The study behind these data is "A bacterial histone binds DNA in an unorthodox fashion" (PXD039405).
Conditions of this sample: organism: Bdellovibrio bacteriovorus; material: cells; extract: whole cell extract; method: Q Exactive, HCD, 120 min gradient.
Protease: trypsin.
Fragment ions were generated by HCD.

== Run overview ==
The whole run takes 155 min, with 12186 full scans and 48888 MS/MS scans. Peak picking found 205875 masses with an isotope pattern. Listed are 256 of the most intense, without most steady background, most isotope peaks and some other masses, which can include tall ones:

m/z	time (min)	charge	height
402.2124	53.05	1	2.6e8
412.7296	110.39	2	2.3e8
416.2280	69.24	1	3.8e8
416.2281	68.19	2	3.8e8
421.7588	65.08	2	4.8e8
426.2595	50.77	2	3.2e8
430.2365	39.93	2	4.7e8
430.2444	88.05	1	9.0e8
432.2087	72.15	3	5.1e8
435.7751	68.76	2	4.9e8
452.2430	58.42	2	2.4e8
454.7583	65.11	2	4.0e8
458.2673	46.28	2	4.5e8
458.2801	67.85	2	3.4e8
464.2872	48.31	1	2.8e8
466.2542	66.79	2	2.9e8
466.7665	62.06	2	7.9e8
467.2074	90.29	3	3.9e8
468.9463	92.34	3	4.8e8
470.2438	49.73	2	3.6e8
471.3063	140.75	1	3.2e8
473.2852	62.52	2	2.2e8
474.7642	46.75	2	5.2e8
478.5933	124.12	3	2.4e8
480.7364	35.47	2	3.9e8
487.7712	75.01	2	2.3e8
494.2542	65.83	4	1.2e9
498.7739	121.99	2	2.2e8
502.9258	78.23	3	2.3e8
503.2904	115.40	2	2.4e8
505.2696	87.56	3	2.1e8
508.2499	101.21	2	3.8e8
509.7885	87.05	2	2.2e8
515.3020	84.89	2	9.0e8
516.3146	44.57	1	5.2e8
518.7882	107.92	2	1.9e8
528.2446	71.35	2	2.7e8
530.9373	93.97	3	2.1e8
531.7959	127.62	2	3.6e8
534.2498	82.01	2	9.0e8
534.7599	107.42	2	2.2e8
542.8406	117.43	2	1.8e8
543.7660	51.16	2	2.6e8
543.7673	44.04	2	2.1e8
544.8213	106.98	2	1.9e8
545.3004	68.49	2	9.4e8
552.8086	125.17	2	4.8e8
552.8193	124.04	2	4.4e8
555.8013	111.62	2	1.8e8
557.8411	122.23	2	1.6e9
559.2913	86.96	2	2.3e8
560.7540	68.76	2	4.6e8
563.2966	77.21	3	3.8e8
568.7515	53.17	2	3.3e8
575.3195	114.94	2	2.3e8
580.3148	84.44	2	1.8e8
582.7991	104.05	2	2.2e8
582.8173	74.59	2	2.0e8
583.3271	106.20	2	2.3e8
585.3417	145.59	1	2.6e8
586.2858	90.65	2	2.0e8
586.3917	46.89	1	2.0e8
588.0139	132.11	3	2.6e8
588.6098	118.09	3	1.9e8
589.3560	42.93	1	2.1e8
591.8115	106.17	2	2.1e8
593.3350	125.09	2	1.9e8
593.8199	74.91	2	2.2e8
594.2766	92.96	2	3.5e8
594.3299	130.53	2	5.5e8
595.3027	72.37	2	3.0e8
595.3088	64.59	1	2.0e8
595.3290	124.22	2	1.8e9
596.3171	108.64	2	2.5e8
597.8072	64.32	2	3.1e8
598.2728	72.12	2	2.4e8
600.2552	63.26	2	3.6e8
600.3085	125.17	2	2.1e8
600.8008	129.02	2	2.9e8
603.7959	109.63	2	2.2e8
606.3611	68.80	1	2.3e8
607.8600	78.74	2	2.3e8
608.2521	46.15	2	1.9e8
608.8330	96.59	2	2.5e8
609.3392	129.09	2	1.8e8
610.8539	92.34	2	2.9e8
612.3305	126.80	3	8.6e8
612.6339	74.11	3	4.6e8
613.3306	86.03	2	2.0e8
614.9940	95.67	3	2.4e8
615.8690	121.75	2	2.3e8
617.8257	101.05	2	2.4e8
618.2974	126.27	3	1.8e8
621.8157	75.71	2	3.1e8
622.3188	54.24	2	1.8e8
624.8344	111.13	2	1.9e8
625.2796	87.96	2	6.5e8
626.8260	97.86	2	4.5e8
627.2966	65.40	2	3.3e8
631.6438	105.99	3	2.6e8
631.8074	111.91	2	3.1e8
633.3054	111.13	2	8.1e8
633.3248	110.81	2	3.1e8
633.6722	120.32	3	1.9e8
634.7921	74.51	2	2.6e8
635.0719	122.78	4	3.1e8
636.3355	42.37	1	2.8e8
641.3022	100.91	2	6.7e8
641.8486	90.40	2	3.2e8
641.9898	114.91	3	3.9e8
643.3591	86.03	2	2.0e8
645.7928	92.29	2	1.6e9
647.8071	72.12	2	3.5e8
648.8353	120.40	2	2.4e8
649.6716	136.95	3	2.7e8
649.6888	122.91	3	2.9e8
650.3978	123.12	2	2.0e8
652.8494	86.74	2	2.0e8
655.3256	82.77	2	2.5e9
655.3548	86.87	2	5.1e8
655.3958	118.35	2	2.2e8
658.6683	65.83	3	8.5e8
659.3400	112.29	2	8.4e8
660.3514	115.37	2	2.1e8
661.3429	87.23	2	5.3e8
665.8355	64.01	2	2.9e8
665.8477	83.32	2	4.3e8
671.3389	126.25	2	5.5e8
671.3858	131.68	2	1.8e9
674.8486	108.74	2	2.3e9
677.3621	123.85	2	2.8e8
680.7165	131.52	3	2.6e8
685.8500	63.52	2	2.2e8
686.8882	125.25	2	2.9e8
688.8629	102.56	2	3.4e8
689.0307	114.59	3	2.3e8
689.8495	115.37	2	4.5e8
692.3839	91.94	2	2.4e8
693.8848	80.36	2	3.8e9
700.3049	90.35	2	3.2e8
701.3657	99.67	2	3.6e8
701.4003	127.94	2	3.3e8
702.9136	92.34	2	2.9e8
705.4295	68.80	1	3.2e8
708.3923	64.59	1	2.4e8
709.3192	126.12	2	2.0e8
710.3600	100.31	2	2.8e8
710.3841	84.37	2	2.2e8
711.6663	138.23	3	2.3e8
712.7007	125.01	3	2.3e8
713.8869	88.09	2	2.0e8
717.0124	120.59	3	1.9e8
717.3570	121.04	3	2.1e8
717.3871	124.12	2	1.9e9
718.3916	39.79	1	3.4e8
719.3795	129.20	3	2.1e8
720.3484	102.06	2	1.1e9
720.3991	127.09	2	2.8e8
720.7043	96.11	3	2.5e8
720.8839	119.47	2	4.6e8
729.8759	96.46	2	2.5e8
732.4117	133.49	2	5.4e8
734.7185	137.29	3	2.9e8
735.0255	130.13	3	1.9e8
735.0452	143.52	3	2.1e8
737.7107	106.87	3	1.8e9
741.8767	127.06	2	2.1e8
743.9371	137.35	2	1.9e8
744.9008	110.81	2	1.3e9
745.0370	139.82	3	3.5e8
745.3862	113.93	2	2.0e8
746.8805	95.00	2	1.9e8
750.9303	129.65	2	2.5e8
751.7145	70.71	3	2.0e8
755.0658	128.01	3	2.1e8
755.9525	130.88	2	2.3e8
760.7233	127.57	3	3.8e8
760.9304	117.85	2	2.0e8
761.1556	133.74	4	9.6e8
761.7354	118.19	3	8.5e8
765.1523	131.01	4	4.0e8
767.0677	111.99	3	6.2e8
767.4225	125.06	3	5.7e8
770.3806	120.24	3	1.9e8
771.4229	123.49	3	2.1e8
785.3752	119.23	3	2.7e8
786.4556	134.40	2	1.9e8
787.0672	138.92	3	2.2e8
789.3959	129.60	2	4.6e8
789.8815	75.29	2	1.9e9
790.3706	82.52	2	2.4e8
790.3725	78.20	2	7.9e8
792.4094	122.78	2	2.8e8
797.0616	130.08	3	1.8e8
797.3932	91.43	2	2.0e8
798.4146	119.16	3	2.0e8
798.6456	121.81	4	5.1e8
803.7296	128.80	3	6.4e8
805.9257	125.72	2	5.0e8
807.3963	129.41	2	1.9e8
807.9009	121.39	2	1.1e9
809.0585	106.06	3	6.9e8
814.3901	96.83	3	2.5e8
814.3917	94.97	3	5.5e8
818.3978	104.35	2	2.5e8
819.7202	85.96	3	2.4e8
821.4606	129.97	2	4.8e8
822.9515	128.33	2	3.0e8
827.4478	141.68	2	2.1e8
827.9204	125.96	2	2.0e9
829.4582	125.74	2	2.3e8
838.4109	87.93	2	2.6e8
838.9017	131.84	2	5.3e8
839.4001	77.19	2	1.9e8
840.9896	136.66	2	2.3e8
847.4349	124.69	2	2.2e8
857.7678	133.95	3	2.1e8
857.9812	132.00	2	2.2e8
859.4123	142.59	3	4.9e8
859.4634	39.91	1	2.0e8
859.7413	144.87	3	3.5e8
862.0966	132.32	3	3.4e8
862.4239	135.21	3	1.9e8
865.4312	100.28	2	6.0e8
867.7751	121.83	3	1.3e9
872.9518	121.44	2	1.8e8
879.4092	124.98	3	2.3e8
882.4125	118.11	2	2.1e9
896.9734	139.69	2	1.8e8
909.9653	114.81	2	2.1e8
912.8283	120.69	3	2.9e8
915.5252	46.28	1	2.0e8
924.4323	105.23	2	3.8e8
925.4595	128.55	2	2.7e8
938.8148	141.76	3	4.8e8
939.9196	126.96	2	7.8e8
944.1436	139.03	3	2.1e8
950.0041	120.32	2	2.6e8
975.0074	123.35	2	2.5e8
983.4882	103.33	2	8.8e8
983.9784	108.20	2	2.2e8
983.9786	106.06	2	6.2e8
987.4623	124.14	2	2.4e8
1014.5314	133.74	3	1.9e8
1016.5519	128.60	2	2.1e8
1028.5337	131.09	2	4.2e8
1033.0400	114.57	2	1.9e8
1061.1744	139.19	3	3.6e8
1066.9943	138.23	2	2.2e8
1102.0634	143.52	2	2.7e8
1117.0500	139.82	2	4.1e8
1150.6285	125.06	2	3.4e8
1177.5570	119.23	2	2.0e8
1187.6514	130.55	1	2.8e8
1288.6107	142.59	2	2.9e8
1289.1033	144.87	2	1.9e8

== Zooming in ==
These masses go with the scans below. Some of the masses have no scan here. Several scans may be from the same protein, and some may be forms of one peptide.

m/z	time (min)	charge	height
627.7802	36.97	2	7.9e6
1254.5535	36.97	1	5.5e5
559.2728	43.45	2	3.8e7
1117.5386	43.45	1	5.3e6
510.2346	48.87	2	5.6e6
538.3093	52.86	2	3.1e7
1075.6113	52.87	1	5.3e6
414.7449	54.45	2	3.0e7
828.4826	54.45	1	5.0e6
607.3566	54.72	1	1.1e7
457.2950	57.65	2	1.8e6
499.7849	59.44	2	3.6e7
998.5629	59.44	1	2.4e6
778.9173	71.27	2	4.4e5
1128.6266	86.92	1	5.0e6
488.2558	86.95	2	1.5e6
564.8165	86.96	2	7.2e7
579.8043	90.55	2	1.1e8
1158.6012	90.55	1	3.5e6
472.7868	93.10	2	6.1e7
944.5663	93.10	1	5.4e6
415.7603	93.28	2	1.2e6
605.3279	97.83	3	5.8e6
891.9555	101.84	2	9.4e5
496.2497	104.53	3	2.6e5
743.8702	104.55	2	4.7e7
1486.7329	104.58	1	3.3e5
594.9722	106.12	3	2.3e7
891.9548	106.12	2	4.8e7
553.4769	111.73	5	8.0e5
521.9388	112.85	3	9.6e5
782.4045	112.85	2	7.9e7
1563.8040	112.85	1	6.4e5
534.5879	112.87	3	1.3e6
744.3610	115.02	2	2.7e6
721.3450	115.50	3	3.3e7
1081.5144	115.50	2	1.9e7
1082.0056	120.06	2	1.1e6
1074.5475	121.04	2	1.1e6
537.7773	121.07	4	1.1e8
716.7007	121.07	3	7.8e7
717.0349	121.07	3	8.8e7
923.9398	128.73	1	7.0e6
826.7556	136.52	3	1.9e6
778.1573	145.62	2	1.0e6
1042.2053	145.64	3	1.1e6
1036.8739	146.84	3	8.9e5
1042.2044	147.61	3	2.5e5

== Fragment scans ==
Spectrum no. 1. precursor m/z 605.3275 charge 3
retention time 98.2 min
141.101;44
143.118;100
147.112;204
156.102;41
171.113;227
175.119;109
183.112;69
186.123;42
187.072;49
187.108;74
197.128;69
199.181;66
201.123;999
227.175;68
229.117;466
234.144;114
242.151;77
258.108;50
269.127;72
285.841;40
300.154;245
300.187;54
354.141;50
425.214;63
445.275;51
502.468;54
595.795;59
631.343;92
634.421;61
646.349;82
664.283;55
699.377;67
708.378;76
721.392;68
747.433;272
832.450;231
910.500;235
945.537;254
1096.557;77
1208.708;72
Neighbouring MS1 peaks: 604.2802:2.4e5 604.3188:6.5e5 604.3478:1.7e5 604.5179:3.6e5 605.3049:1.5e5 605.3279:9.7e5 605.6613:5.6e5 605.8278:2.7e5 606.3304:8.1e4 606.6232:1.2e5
Best match: DLAVEQNVIK(cm)NNAISK, 0.75 or other, 0.25
Explained peaks: int AV-CO 143.12 | y1 147.11 | int AV 171.11 | a2 201.12 | b2 229.12 | y2 234.14 | int EQ 258.11 | b3 300.15 | y6 646.35 | y12-H2O 2+ 699.38 | y12 2+ 708.38 | y7 832.45 | y8 945.54

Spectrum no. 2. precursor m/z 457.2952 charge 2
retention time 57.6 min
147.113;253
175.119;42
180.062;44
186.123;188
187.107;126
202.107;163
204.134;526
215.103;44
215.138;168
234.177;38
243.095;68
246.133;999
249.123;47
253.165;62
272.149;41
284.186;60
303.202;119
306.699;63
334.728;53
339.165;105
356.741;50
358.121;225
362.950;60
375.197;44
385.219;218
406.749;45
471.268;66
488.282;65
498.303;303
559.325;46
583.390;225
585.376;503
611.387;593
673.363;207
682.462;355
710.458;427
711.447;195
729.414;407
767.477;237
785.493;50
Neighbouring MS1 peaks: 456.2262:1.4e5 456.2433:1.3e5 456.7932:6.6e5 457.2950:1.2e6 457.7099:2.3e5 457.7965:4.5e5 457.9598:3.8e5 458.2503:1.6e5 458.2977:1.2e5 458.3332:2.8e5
Best match: LRDILVGK, 0.99
Explained peaks: y1 147.11 | y2-H2O 186.12 | y2-NH3 187.11 | y2 204.13 | b2-NH3 253.17 | y3 303.20 | b3 385.22 | b4 498.30 | a5 583.39 | b5 611.39 | a6 682.46 | b6 710.46 | b7 767.48

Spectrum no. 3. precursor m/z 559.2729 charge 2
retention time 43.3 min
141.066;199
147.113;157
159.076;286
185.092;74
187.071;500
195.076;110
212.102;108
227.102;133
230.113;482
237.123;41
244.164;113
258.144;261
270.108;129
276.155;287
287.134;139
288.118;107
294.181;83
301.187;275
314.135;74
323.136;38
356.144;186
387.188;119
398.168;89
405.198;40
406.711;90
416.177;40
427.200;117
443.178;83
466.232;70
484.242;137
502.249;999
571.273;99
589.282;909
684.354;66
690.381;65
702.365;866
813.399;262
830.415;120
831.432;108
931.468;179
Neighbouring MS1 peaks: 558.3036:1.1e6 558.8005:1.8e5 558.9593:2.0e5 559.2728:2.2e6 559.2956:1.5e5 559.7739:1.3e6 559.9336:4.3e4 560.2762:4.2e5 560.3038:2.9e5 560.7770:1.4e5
Best match: GETQLSPEEK, 0.99
Explained peaks: y1 147.11 | a2 159.08 | int SP 185.09 | b2 187.07 | int TQ-H2O 212.10 | int PE 227.10 | int TQ 230.11 | y2-H2O 258.14 | b3-H2O 270.11 | y2 276.16 | b3 288.12 | int SPE 314.14 | int PEE 356.14 | y3-H2O 387.19 | b4-H2O 398.17 | y3 405.20 | y7-H2O 2+ 406.71 | b4 416.18 | int SPEE 443.18 | y4-H2O 484.24 | y4 502.25 | y5-H2O 571.27 | y5 589.28 | y6-H2O 684.35 | y6 702.37 | y7-NH3 813.40 | y8 931.47

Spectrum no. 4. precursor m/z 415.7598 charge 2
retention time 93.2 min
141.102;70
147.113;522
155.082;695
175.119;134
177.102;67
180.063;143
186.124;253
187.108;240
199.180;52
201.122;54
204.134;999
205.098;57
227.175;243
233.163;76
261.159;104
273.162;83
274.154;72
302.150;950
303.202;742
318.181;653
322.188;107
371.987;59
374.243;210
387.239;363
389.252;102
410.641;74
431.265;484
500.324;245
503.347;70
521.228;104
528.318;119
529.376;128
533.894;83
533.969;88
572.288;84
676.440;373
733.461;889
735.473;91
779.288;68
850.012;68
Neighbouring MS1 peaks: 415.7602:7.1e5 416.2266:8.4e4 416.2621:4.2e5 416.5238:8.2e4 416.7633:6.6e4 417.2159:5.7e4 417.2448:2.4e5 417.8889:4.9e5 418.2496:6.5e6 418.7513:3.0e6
Best match: PGFILVGK, 0.99
Explained peaks: y1 147.11 | b2 155.08 | int GF-CO 177.10 | y2-H2O 186.12 | y2-NH3 187.11 | int IL-CO 199.18 | y2 204.13 | int GF 205.10 | int IL 227.18 | int FI-CO 233.16 | int FI 261.16 | a3 274.15 | b3 302.15 | y3 303.20 | int GFI 318.18 | int FIL 374.24 | int GFIL 431.27 | a5 500.32 | b5 528.32 | y5 529.38 | y6 676.44 | y7 733.46

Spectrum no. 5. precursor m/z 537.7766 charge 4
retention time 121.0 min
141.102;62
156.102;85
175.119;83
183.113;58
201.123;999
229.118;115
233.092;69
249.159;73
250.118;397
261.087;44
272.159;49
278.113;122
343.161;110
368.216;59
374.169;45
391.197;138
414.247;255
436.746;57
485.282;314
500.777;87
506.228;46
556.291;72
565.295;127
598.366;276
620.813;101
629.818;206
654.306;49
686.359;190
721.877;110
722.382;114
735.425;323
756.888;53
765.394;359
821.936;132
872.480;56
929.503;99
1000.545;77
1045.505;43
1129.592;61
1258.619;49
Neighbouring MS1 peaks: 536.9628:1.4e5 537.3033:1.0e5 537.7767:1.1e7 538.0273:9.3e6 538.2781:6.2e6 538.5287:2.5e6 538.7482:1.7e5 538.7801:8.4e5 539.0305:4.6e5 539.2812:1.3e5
Best match: DINYLSALEEAGHHIAPAAR, 0.99
Explained peaks: y1 175.12 | a2 201.12 | b2 229.12 | int NY-CO 250.12 | int LSA 272.16 | int NY 278.11 | b3 343.16 | y7 2+ 368.22 | int INY 391.20 | y4 414.25 | y8 2+ 436.75 | y5 485.28 | y10 2+ 500.78 | b4 506.23 | y11-H2O 2+ 556.29 | y11 2+ 565.30 | y6 598.37 | y12-H2O 2+ 620.81 | y12 2+ 629.82 | y13 2+ 686.36 | y14 2+ 721.88 | y14 2+ iso1 722.38 | y7 735.43 | y15-NH3 2+ 756.89 | y15 2+ 765.39 | y16 2+ 821.94 | y8 872.48 | y9 929.50 | y10 1000.55 | y11 1129.59 | y12 1258.62

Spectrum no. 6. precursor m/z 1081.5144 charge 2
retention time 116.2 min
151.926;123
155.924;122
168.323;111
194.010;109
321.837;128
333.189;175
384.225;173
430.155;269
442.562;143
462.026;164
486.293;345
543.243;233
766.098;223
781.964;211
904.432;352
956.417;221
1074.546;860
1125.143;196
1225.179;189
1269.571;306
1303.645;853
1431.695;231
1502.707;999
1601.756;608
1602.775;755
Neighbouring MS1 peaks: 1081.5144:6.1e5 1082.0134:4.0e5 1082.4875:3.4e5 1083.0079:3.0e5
Best match: DSGTSIVAQNDGIVEEVDASR, 0.90
Explained peaks: y3 333.19 | b5-H2O 430.16 | b6-H2O 543.24 | y8 904.43 | b10-NH3 956.42 | y10 1074.55 | y13 1431.70 | y14 1502.71 | y15 1601.76

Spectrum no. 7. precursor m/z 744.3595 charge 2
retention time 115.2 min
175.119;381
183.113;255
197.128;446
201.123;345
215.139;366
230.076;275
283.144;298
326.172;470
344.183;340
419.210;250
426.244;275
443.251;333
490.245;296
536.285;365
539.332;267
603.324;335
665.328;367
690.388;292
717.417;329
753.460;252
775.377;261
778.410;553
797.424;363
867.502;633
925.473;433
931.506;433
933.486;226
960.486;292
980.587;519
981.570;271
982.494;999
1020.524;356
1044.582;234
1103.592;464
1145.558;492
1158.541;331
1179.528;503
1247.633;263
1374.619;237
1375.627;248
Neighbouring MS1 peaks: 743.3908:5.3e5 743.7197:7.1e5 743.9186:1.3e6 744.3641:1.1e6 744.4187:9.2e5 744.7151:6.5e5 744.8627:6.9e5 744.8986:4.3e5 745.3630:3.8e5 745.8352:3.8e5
Best match: IN(deam)NYGFIETPYR, 0.80 or INN(deam)YGFIETPYR, 0.15
Explained peaks (best match): y1 175.12 | a2 201.12 | int IET-H2O 326.17 | int IET 344.18 | y4 536.29 | y5 665.33 | y6 778.41 | y7 925.47 | y8 982.49 | y9 1145.56 | y11 1374.62 | y11 iso1 1375.63

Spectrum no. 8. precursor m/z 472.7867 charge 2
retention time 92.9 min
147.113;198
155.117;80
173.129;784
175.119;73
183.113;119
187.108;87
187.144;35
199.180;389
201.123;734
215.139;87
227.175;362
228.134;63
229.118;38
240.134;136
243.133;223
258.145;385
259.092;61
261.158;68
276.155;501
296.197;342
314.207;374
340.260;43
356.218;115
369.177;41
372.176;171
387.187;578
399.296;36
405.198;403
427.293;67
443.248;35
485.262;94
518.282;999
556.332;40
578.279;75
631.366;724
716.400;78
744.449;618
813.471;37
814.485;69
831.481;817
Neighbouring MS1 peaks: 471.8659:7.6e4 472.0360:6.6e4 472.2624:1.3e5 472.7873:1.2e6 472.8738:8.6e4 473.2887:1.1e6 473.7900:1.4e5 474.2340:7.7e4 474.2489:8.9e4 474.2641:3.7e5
Best match: LSLIIEEK, 0.99
Explained peaks: y1 147.11 | a2 173.13 | b2-H2O 183.11 | int LI-CO 199.18 | b2 201.12 | int IE-CO 215.14 | int LI 227.18 | int IE 243.13 | y2-H2O 258.15 | int EE 259.09 | y2 276.16 | b3-H2O 296.20 | b3 314.21 | int LII 340.26 | int IIE 356.22 | int IEE 372.18 | y3-H2O 387.19 | a4 399.30 | y3 405.20 | b4 427.29 | int IIEE 485.26 | y4 518.28 | y5 631.37 | y6 744.45 | y7-H2O 813.47 | y7 831.48

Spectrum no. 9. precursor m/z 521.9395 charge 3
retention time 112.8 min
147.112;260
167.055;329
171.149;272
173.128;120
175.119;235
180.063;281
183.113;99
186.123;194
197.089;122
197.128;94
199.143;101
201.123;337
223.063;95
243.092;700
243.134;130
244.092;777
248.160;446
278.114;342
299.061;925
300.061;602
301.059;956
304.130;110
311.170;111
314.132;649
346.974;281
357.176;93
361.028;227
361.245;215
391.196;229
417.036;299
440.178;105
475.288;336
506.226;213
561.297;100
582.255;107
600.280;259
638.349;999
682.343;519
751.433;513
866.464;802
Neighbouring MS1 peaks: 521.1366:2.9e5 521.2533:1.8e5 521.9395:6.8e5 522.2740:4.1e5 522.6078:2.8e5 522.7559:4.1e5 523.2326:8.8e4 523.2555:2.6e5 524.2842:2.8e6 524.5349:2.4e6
Best match: GGELGANVDIYNLTK, 0.99
Explained peaks: y1 147.11 | b3 244.09 | y2 248.16 | b4 357.18 | y3 361.25 | int IYN 391.20 | y4 475.29 | int DIYN 506.23 | b7-NH3 582.26 | y5 638.35 | y6 751.43 | y7 866.46

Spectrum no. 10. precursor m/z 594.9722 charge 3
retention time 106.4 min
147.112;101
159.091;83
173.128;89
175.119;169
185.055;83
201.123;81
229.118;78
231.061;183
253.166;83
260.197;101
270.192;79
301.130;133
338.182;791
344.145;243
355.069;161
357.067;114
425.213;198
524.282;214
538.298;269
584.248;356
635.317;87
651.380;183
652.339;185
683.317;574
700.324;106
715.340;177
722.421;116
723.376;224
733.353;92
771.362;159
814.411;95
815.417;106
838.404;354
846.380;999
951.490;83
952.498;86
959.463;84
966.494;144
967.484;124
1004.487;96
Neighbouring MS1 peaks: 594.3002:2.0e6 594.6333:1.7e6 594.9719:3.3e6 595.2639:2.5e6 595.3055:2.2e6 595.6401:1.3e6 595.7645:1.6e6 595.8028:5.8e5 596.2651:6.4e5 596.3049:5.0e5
Best match: APSGVYGTVIDAQVYSR, 0.99
Explained peaks: y1 175.12 | y3 425.21 | y4 524.28 | y5-NH3 635.32 | y5 652.34 | b8-H2O 715.34 | y6 723.38 | b8 733.35 | b9-H2O 814.41 | y7 838.40 | y8 951.49 | y8 iso1 952.50

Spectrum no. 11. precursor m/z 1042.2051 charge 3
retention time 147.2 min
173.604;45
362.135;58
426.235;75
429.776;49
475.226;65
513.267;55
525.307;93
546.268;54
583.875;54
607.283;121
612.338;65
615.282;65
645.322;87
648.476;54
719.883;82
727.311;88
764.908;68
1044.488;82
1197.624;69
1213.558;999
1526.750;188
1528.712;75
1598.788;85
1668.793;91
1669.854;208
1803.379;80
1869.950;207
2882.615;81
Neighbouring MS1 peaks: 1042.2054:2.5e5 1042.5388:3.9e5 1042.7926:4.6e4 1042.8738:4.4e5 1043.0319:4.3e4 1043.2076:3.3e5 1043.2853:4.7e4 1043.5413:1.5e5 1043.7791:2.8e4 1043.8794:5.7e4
Best match: VALM(ox)DVSPSQLVSIAASLIPFLEHDDANR, 0.90
Explained peaks: int M(ox)DV 362.14 | int PSQL 426.24 | y4 475.23 | b5 546.27 | y10 2+ 607.28 | int PSQLVS 612.34 | b6 645.32 | y6 727.31 | b10 1044.49 | y10 1213.56 | y13 1526.75

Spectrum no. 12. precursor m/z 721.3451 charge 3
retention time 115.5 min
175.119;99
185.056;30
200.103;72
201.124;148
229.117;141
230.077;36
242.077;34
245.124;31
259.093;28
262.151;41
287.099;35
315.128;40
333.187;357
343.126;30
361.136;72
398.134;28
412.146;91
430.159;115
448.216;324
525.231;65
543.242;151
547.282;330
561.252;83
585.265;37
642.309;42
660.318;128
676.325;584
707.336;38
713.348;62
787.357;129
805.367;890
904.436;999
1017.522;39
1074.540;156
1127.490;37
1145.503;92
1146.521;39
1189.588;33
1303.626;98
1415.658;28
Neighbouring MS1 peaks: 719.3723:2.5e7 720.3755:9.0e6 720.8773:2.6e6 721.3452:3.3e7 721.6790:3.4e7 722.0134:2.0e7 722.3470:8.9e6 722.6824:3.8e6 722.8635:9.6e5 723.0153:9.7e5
The same neutral mass as scan 6, at another charge. Shared peaks include scan 6's y3, y8 and y10.
Best match: DSGTSIVAQNDGIVEEVDASR, 0.99
Explained peaks: y1 175.12 | b2-H2O 185.06 | int AQ 200.10 | int SI 201.12 | int VE 229.12 | int ND 230.08 | b3-H2O 242.08 | y2-NH3 245.12 | int EE 259.09 | y2 262.15 | int NDG 287.10 | y3 333.19 | b4-H2O 343.13 | b4 361.14 | b5-H2O 430.16 | y4 448.22 | b6-H2O 543.24 | y5 547.28 | b6 561.25 | b7-H2O 642.31 | b7 660.32 | y6 676.33 | y13-H2O 2+ 707.34 | b8-H2O 713.35 | y7-H2O 787.36 | y7 805.37 | y8 904.44 | y9 1017.52 | y10 1074.54 | b12-H2O 1127.49 | b12 1145.50 | y12 1303.63

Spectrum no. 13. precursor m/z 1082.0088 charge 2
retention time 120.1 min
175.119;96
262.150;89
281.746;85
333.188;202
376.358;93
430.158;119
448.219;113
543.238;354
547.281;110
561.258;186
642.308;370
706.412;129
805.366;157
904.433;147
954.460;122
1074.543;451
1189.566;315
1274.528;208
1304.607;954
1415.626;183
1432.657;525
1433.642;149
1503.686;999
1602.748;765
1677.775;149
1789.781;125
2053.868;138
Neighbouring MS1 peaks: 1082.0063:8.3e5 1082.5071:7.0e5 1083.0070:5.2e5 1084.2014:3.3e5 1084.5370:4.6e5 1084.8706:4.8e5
Compared with scan 6, this peptide measures about 0.99 Da heavier. Recurring here: scan 6's y3, y8 and y10. Shifted by that mass: that scan's y13 to 1432.66, y14 to 1503.69, y15 to 1602.75.
Best match: DSGTSIVAQN(deam)DGIVEEVDASR, 0.98
Explained peaks: y1 175.12 | y2 262.15 | y3 333.19 | b5-H2O 430.16 | y4 448.22 | b6-H2O 543.24 | y5 547.28 | b6 561.26 | b7-H2O 642.31 | y7 805.37 | y8 904.43 | y10 1074.54 | y11 1189.57 | y12 1304.61 | y13-NH3 1415.63 | y13 1432.66 | y14 1503.69 | y15 1602.75

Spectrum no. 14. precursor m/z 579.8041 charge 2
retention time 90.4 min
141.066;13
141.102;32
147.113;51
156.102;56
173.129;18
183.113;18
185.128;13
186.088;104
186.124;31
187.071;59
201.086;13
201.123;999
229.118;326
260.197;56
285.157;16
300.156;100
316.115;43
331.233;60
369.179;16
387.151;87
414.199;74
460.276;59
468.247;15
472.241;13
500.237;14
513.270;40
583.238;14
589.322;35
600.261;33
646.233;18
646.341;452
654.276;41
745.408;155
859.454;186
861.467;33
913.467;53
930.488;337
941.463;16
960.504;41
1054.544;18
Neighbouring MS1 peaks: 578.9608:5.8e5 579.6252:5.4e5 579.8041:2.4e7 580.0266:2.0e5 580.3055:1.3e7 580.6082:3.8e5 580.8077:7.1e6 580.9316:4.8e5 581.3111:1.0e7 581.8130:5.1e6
Best match: DIANVGEEALK, 0.99
Explained peaks: y1 147.11 | int IA 185.13 | int AN 186.09 | int GE 187.07 | int EA 201.09 | a2 201.12 | b2 229.12 | y2 260.20 | int ANV 285.16 | b3 300.16 | int GEE 316.12 | y3 331.23 | int GEEA 387.15 | b4 414.20 | y4 460.28 | b5 513.27 | y5 589.32 | y6 646.34 | y7 745.41 | y8 859.45 | y9-NH3 913.47 | y9 930.49

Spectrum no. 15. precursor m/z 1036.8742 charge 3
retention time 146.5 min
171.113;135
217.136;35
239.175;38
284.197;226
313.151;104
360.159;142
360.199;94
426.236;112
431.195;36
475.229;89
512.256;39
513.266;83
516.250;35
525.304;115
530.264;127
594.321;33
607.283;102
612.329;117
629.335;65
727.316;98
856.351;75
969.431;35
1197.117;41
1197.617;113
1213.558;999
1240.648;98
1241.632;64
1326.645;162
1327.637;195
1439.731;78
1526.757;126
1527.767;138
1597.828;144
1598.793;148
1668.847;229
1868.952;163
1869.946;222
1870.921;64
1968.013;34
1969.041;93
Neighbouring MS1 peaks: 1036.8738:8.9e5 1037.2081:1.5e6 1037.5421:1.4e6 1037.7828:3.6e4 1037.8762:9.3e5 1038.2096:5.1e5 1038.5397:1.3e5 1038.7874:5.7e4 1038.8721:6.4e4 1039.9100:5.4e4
Relative to scan 11, this peptide measures about 15.99 Da lighter. Shared peaks include that scan's y4, y6, y10, y10 2+ and y13. Shifted by that mass: that scan's b5 to 530.26, b6 to 629.34.
Best match: VALMDVSPSQLVSIAASLIPFLEHDDANR, 0.99
Explained peaks: b2 171.11 | b3 284.20 | int PSQ 313.15 | int LMD 360.16 | y3 360.20 | int PSQL 426.24 | int ALMD 431.20 | y4 475.23 | b5-H2O 512.26 | int PSQLV 525.30 | b5 530.26 | y10 2+ 607.28 | b6 629.34 | y6 727.32 | y7 856.35 | y8 969.43 | y22 2+ 1197.12 | y22 2+ iso1 1197.62 | y10 1213.56 | b12 1240.65 | y11 1326.65 | y11 iso1 1327.64 | y12 1439.73 | y13 1526.76 | y13 iso1 1527.77 | y15 1668.85 | y17 1868.95 | y17 iso1 1869.95 | y18 1968.01

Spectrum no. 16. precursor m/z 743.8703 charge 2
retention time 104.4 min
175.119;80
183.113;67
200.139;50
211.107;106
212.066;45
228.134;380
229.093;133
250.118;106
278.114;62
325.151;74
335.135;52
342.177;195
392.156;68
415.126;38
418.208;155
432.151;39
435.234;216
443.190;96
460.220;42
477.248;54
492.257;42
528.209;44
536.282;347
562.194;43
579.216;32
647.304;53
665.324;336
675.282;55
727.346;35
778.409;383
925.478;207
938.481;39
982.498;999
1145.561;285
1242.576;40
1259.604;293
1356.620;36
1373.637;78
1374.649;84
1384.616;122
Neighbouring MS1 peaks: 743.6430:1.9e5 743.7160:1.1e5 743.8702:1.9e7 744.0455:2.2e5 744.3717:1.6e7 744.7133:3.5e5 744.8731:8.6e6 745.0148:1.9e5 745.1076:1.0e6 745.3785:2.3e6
Best match: INNYGFIETPYR, 0.99
Explained peaks: y1 175.12 | a2 200.14 | b2-NH3 211.11 | b2 228.13 | int NN 229.09 | int NY-CO 250.12 | int NY 278.11 | b3-NH3 325.15 | int NYG 335.14 | b3 342.18 | int NNY 392.16 | y3-NH3 418.21 | y3 435.23 | y4 536.28 | y5 665.32 | y6 778.41 | y7 925.48 | y8 982.50 | y9 1145.56 | y10-NH3 1242.58 | y10 1259.60 | y11-NH3 1356.62 | y11 1373.64 | y11 iso1 1374.65

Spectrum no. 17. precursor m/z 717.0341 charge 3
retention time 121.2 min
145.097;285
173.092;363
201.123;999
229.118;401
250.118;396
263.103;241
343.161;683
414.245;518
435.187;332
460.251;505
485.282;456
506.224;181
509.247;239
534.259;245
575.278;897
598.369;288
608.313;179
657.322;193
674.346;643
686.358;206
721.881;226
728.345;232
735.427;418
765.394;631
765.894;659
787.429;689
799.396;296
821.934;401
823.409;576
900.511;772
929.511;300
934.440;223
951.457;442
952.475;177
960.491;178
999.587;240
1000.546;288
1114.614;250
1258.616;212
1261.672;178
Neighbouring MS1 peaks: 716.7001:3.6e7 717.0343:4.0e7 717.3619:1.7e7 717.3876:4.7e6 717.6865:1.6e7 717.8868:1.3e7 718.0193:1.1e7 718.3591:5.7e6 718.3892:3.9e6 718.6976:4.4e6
Best match: DINYLSALEEAGHHIAPAAR picked at isotope +1, 0.99
Explained peaks: a2 201.12 | b2 229.12 | b3 343.16 | y4 414.25 | y5 485.28 | b4 506.22 | y6 598.37 | y13 2+ 686.36 | y14 2+ 721.88 | y7 735.43 | y15 2+ 765.39 | y15 2+ iso1 765.89 | y16 2+ 821.93 | b15-H2O 2+ 823.41 | y9 929.51 | y18 2+ 960.49 | y10 1000.55 | y12 1258.62

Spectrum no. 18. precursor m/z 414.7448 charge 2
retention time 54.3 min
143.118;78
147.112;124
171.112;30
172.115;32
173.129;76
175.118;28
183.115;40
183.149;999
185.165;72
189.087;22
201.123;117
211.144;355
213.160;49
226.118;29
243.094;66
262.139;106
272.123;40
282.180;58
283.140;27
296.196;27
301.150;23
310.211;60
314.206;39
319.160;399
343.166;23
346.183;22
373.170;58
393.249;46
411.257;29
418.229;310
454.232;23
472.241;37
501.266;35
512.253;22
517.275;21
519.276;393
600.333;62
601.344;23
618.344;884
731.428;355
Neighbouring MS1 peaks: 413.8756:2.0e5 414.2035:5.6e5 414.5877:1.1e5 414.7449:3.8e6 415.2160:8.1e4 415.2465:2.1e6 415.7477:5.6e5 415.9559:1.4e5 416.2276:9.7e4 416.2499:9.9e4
Best match: PIVTVGDK, 0.99
Explained peaks: y1 147.11 | int VT-CO 173.13 | a2 183.15 | int IV-CO 185.17 | int VT 201.12 | b2 211.14 | int IV 213.16 | y2 262.14 | int VGD 272.12 | int IVT-H2O 296.20 | y3-H2O 301.15 | b3 310.21 | int IVT 314.21 | y3 319.16 | int TVGD 373.17 | b4-H2O 393.25 | b4 411.26 | y4 418.23 | y5-H2O 501.27 | y5 519.28 | y6-H2O 600.33 | y6 618.34 | y7 731.43

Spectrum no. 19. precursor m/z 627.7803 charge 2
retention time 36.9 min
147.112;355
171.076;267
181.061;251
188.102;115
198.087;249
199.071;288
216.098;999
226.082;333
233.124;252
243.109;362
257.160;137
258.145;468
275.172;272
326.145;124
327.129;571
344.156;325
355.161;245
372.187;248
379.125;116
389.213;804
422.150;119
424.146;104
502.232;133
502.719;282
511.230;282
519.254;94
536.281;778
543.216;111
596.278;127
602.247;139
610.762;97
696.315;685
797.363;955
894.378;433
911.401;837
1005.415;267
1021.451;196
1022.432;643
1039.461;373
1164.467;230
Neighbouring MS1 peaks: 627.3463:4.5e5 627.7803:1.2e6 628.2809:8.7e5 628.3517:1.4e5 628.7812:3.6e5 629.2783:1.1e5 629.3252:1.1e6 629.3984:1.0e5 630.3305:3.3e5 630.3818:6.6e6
Best match: TNQNTC(cam)FNQK, 0.99
Explained peaks: y1 147.11 | a2 188.10 | b2-H2O 198.09 | b2-NH3 199.07 | b2 216.10 | int NQ 243.11 | y2-H2O 257.16 | y2-NH3 258.15 | y2 275.17 | b3-H2O 326.15 | b3-NH3 327.13 | b3 344.16 | y3-NH3 372.19 | y3 389.21 | int C(cam)FN 422.15 | y8-H2O 2+ 511.23 | y4-NH3 519.25 | y4 536.28 | y5 696.32 | y6 797.36 | y7-NH3 894.38 | y7 911.40 | y8-H2O 1021.45 | y8-NH3 1022.43 | y8 1039.46

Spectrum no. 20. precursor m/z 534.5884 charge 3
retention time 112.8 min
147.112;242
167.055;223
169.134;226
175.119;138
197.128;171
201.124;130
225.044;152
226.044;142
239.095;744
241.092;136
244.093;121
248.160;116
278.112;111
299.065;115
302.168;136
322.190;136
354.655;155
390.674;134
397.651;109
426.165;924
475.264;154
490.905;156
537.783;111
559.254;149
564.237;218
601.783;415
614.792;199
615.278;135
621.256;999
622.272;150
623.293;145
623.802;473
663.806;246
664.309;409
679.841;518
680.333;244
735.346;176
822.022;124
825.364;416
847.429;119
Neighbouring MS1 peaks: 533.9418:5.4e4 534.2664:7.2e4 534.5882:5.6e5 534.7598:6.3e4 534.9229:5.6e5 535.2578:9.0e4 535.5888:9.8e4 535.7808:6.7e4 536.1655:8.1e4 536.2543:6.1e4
Best match: GGELGANVDIYNLTK with a calcium ion in place of two protons (+37.947 Da); the site is not settled, 0.35 or other, 0.65
Explained peaks: y1 147.11 | b3 244.09 | y2 248.16 | y9 2+ 559.25 | y11 2+ 623.29 | y12 2+ 679.84 | b8-H2O 680.33 | y13-H2O 2+ 735.35

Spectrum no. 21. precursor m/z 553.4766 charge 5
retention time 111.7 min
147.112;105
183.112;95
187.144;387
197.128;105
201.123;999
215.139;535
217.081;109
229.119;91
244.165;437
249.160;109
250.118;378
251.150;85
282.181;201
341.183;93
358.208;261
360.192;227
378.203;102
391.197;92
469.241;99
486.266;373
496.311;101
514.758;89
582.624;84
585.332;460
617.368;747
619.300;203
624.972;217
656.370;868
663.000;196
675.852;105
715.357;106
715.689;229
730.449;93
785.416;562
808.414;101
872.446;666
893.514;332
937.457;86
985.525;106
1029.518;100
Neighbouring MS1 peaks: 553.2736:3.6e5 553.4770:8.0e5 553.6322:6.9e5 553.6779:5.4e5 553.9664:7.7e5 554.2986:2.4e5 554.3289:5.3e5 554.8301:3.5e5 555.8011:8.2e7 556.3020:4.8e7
Best match: none found

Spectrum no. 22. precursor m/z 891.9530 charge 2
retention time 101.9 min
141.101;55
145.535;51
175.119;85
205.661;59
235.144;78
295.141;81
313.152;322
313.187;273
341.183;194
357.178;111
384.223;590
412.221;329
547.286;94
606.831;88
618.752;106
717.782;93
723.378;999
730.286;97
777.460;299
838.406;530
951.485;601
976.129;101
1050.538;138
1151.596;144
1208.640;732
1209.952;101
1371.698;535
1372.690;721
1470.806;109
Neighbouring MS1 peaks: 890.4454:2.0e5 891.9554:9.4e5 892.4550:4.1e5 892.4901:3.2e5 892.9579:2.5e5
The same neutral mass as scan 10, in a different charge state, but 5 min earlier. The peaks in common include scan 10's y1, y6, y7 and y8.
Best match: APSGVYGTVIDAQVYSR, 0.99
Explained peaks: a2 141.10 | y1 175.12 | b4-H2O 295.14 | b4 313.15 | int PSGV 341.18 | a5 384.22 | b5 412.22 | y6 723.38 | y7 838.41 | y8 951.49 | y9 1050.54 | y10 1151.60 | y11 1208.64 | y12 1371.70 | y12 iso1 1372.69

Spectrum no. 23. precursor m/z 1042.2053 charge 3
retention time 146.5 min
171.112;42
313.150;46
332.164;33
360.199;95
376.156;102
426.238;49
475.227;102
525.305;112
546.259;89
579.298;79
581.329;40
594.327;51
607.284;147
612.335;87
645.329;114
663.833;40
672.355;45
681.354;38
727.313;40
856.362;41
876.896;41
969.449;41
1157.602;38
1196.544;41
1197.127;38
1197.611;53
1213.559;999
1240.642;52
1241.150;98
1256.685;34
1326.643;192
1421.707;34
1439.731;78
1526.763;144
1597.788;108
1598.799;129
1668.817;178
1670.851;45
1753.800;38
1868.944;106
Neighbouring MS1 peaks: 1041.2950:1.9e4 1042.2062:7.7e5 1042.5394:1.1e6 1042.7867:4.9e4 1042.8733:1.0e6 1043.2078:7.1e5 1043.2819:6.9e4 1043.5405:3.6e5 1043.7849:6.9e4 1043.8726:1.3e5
Same precursor as scan 11. Shared peaks include scan 11's b5, b6, y4, y6, y10, y10 2+ and y13.
Best match: VALM(ox)DVSPSQLVSIAASLIPFLEHDDANR, 0.99
Explained peaks: b2 171.11 | int PSQ 313.15 | int ALM(ox) 332.16 | y3 360.20 | int LM(ox)D 376.16 | int PSQL 426.24 | y4 475.23 | int PSQLV 525.31 | b5 546.26 | b6-CH4SO 581.33 | y10 2+ 607.28 | int PSQLVS 612.34 | b6 645.33 | y11 2+ 663.83 | y6 727.31 | y7 856.36 | y8 969.45 | y10-NH3 1196.54 | y22 2+ 1197.13 | y10 1213.56 | y23 2+ 1240.64 | y23 2+ iso1 1241.15 | y11 1326.64 | y12-H2O 1421.71 | y12 1439.73 | y13 1526.76 | y14 1597.79 | y14 iso1 1598.80 | y15 1668.82 | y17 1868.94

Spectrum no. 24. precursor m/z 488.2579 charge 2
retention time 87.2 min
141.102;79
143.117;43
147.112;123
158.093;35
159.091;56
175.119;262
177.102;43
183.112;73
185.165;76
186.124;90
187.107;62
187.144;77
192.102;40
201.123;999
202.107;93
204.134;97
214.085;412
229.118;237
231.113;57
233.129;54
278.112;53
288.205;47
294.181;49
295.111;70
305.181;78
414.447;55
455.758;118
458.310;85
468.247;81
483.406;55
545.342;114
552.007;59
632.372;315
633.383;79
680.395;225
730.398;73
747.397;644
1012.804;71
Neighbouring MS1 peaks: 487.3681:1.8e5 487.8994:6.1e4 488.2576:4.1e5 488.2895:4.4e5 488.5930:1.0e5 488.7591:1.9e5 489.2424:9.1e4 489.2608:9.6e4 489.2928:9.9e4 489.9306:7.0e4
Best match: DLDSSGIIR, 0.99
Explained peaks: y1-NH3 158.09 | y1 175.12 | a2 201.12 | b2 229.12 | y2 288.21 | y4 458.31 | y5 545.34 | y6 632.37 | y7 747.40

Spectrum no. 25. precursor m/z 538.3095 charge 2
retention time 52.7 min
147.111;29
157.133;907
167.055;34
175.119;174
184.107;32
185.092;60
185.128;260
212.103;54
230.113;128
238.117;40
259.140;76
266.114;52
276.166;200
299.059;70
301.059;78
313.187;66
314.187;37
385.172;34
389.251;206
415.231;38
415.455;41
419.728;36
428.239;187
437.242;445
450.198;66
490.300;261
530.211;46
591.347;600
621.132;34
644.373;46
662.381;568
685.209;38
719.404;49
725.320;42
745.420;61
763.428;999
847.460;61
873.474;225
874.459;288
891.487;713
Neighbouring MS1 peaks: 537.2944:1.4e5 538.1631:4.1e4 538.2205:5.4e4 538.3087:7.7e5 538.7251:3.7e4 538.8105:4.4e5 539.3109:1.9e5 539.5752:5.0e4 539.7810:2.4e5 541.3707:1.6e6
Best match: AIQTATTITR, 0.99
Explained peaks: a2 157.13 | y1 175.12 | b2 185.13 | int QT-H2O 212.10 | int QT 230.11 | y2-NH3 259.14 | y2 276.17 | b3 313.19 | y3 389.25 | y8-H2O 2+ 437.24 | y4 490.30 | y5 591.35 | y6-H2O 644.37 | y6 662.38 | y7-H2O 745.42 | y7 763.43 | y8-H2O 873.47 | y8-NH3 874.46 | y8 891.49

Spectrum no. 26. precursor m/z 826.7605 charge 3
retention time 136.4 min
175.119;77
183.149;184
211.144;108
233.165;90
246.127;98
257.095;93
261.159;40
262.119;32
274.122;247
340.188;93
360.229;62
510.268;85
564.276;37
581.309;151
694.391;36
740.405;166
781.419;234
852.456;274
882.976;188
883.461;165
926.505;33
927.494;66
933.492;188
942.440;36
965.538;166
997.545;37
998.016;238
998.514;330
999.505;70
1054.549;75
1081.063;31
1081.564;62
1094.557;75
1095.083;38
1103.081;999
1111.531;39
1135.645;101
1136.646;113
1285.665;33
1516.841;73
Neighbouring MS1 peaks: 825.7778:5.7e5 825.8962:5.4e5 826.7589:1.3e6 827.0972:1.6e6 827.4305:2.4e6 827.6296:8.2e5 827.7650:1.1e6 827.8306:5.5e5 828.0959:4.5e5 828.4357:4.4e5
Best match: IC(cam)PIETPEGPNIGLIASLATYAR with a sodium ion in place of a proton (+21.982 Da) (unlocalised), 0.90
Explained peaks: y1 175.12 | int PI-CO 183.15 | int PI 211.14 | a2 246.13 | b2 274.12 | int PIE 340.19 | y4 510.27 | y5-NH3 564.28 | y5 581.31 | y6 694.39 | y7 781.42 | y8 852.46 | y17 2+ 882.98 | y18 2+ 933.49 | y9 965.54 | y19 2+ 998.02 | y19 2+ iso1 998.51 | y20 2+ 1054.55 | y21-NH3 2+ 1094.56 | y21 2+ 1103.08 | y11 1135.65 | y11 iso1 1136.65 | y15 1516.84

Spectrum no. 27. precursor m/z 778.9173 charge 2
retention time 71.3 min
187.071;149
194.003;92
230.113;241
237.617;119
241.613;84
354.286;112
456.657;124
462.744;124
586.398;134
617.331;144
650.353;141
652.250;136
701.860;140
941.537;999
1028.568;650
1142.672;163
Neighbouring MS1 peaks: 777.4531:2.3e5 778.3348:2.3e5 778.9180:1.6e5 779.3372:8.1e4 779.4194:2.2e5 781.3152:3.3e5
Best match: GETQLSPEEK(cam)LLR, 0.35 or other, 0.65
Explained peaks: b2 187.07 | int TQ 230.11 | y4 586.40 | y7 941.54 | y8 1028.57

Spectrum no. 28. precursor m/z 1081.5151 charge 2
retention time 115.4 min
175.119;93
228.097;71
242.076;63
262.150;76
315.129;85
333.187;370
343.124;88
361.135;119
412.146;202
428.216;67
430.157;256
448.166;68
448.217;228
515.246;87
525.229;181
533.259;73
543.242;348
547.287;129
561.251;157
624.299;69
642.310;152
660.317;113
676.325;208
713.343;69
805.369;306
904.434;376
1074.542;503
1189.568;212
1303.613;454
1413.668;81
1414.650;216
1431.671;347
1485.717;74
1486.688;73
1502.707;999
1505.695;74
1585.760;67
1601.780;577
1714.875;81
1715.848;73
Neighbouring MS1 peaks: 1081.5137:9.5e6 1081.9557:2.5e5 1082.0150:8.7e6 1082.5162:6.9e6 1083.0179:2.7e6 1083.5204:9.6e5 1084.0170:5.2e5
The same precursor as scan 6. Recurring here: scan 6's y3, y8, y10, y13, y14 and y15.
Best match: DSGTSIVAQNDGIVEEVDASR, 0.99
Explained peaks: y1 175.12 | b3-H2O 242.08 | y2 262.15 | y3 333.19 | b4-H2O 343.12 | b4 361.14 | b5-H2O 430.16 | b5 448.17 | y4 448.22 | a6 533.26 | b6-H2O 543.24 | y5 547.29 | b6 561.25 | b7-H2O 642.31 | b7 660.32 | y6 676.33 | b8-H2O 713.34 | y7 805.37 | y8 904.43 | y10 1074.54 | y11 1189.57 | y12 1303.61 | y13-H2O 1413.67 | y13-NH3 1414.65 | y13 1431.67 | b15 1486.69 | y14 1502.71 | y15 1601.78 | y16 1714.88

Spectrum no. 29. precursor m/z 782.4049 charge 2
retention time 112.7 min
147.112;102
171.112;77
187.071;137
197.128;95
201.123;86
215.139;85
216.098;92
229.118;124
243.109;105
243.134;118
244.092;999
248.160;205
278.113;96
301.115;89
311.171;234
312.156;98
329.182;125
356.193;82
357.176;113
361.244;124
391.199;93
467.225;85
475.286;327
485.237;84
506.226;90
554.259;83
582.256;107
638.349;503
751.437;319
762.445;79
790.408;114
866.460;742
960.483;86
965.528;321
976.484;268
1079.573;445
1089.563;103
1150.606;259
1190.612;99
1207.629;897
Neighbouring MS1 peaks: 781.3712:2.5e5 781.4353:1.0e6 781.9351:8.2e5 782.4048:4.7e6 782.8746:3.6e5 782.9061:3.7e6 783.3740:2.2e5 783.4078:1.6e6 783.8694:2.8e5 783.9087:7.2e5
Same neutral mass as scan 9, in a different charge state and at about the same time. Recurring here: that scan's b4, y1, y2, y3, y4, y5, y6 and y7.
Best match: GGELGANVDIYNLTK, 0.99
Explained peaks: y1 147.11 | int LG 171.11 | int GE 187.07 | int LT-H2O 197.13 | int DI-CO 201.12 | int LT 215.14 | a3 216.10 | int DI 229.12 | int GAN 243.11 | int EL 243.13 | b3 244.09 | y2 248.16 | int YN 278.11 | a4 329.18 | int LGAN 356.19 | b4 357.18 | y3 361.24 | int IYN 391.20 | b6-H2O 467.23 | y4 475.29 | b6 485.24 | int DIYN 506.23 | b7-NH3 582.26 | y5 638.35 | y6 751.44 | y7 866.46 | y8 965.53 | y9 1079.57 | y10 1150.61 | y11-NH3 1190.61 | y11 1207.63

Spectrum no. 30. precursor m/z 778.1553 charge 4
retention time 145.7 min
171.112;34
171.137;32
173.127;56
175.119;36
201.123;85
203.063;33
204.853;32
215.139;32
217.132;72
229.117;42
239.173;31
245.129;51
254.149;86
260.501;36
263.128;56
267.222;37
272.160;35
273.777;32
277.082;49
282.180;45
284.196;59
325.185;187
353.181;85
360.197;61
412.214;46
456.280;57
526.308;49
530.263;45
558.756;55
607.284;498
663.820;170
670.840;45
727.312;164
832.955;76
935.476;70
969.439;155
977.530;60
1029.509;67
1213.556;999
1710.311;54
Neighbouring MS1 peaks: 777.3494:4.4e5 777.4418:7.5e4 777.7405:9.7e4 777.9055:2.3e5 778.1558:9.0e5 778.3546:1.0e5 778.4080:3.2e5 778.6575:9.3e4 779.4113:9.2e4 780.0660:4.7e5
Best match: VALMDVSPSQLVSIAASLIPFLEHDDANR picked at isotope +1, 0.85 or other, 0.15
Explained peaks: b2 171.11 | int SI-CO 173.13 | y1 175.12 | int SI 201.12 | int PF-CO 217.13 | int PF 245.13 | int SIA-H2O 254.15 | int SIA 272.16 | b3 284.20 | y3 360.20 | b5 530.26 | y9 2+ 558.76 | y10 2+ 607.28 | y11 2+ 663.82 | y6 727.31 | y8 969.44 | y10 1213.56

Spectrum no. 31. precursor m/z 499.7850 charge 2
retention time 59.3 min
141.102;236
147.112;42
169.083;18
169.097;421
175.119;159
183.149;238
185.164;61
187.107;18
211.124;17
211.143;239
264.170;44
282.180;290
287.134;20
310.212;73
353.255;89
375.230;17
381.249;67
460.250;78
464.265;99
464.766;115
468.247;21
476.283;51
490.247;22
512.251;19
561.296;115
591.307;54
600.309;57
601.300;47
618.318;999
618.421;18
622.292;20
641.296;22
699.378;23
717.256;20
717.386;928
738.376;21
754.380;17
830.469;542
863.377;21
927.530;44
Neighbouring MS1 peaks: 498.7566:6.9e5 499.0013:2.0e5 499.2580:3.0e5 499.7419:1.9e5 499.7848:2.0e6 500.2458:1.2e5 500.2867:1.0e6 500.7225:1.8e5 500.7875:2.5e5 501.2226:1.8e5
Best match: APLVGTGVER, 0.99
Explained peaks: a2 141.10 | b2 169.10 | y1 175.12 | int PL-CO 183.15 | int PL 211.14 | b3-H2O 264.17 | b3 282.18 | y2-NH3 287.13 | int PLV 310.21 | a4 353.26 | b4 381.25 | y4 460.25 | y9 2+ 464.27 | y9 2+ iso1 464.77 | y5 561.30 | y6-H2O 600.31 | y6 618.32 | y7-H2O 699.38 | y7 717.39 | y8 830.47 | y9 927.53

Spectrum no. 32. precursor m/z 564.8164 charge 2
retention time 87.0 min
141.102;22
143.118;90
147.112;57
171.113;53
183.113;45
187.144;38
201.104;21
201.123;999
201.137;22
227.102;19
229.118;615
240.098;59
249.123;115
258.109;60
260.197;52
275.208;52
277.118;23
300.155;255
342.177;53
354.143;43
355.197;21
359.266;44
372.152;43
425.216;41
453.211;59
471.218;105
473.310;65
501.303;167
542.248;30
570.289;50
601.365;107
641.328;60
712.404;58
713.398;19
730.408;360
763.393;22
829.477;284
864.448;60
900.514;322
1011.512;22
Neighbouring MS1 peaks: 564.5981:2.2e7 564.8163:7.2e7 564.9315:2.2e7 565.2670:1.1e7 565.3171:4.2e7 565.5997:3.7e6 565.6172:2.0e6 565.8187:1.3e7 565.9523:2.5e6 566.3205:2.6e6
Best match: DLAVEQNVIK, 0.99
Explained peaks: int AV-CO 143.12 | y1 147.11 | int AV 171.11 | a2 201.12 | b2 229.12 | int EQ-H2O 240.10 | int EQ 258.11 | y2 260.20 | b3 300.16 | int QNV 342.18 | int EQN-H2O 354.14 | y3 359.27 | int EQN 372.15 | int VEQN 471.22 | y4 473.31 | y5 601.37 | y6-H2O 712.40 | y6 730.41 | y7 829.48 | y8 900.51
Probably mixed in: FESSTEFTFDPEKK (3+), giving y2 275.21 | b2 277.12 | y4 501.30 | y6 763.39 | y7 864.45 | y8 1011.51

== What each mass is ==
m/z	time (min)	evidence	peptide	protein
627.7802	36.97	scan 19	TNQNTC(cam)FNQK	rpoB
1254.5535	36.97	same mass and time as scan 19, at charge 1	TNQNTC(cam)FNQK	rpoB
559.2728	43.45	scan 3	GETQLSPEEK	rpoB
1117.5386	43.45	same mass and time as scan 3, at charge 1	GETQLSPEEK	rpoB
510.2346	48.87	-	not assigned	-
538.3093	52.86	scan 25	AIQTATTITR	rpoB
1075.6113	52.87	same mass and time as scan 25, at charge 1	AIQTATTITR	rpoB
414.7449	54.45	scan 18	PIVTVGDK	rpoB
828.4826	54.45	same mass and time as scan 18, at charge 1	PIVTVGDK	rpoB
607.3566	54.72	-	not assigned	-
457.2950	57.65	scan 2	LRDILVGK	rpoB
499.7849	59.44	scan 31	APLVGTGVER	rpoB
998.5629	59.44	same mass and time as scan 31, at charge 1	APLVGTGVER	rpoB
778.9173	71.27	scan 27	GETQLSPEEK(cam)LLR (only a guess)	rpoB, if the peptide is right
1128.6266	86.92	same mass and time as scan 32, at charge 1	DLAVEQNVIK	rpoB
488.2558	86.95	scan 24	DLDSSGIIR	rpoB
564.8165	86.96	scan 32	DLAVEQNVIK	rpoB
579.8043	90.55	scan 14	DIANVGEEALK	rpoB
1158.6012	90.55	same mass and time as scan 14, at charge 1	DIANVGEEALK	rpoB
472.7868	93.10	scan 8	LSLIIEEK	rpoB
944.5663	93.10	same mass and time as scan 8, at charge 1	LSLIIEEK	rpoB
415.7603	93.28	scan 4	PGFILVGK	rpoB
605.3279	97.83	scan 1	DLAVEQNVIK(cm)NNAISK (uncertain)	rpoB, if the peptide is right
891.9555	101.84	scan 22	APSGVYGTVIDAQVYSR	rpoB
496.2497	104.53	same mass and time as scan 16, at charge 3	INNYGFIETPYR	rpoB
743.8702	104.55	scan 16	INNYGFIETPYR	rpoB
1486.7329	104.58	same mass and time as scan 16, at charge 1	INNYGFIETPYR	rpoB
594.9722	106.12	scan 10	APSGVYGTVIDAQVYSR	rpoB
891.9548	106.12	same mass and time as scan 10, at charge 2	APSGVYGTVIDAQVYSR	rpoB
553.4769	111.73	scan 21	not assigned	-
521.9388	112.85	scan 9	GGELGANVDIYNLTK	rpoB
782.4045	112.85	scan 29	GGELGANVDIYNLTK	rpoB
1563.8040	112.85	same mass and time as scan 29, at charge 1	GGELGANVDIYNLTK	rpoB
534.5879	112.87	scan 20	GGELGANVDIYNLTK with a calcium ion in place of two protons (+37.947 Da) (unlocalised) (only a guess)	rpoB, if the peptide is right
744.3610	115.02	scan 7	IN(deam)NYGFIETPYR (site uncertain)	rpoB
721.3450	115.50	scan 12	DSGTSIVAQNDGIVEEVDASR	rpoB
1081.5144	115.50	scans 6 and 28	DSGTSIVAQNDGIVEEVDASR	rpoB
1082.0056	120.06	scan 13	DSGTSIVAQN(deam)DGIVEEVDASR	rpoB
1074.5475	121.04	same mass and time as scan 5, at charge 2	DINYLSALEEAGHHIAPAAR	rpoB
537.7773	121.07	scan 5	DINYLSALEEAGHHIAPAAR	rpoB
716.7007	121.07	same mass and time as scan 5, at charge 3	DINYLSALEEAGHHIAPAAR	rpoB
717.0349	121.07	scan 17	DINYLSALEEAGHHIAPAAR picked at isotope +1	rpoB
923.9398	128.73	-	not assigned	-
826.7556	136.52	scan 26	IC(cam)PIETPEGPNIGLIASLATYAR, carrying a sodium ion in place of a proton (+21.982 Da) at an undetermined site	rpoB
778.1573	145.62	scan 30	VALMDVSPSQLVSIAASLIPFLEHDDANR picked at isotope +1	rpoB
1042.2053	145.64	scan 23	VALM(ox)DVSPSQLVSIAASLIPFLEHDDANR	rpoB
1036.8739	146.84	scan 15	VALMDVSPSQLVSIAASLIPFLEHDDANR	rpoB
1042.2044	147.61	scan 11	VALM(ox)DVSPSQLVSIAASLIPFLEHDDANR	rpoB

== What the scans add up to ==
- Scans 2, 3, 4, 5, 6, 7, 8, 9, 10, 11, 12, 13, 14, 15, 16, 17, 18, 19, 22, 23, 24, 25, 26, 28, 29, 30, 31 and 32: 18 peptides of DNA-directed RNA polymerase subunit beta (rpoB, Q6MJ09). These scans cover residues 581-615, 625-644, 651-660, 673-701, 720-729, 734-754, 763-777, 781-798, 875-894, 901-908, 913-922, 942-958, 967-974, 981-990 and 997-1004 of its 1412 residues. Scans 1, 20 and 27 may belong here too.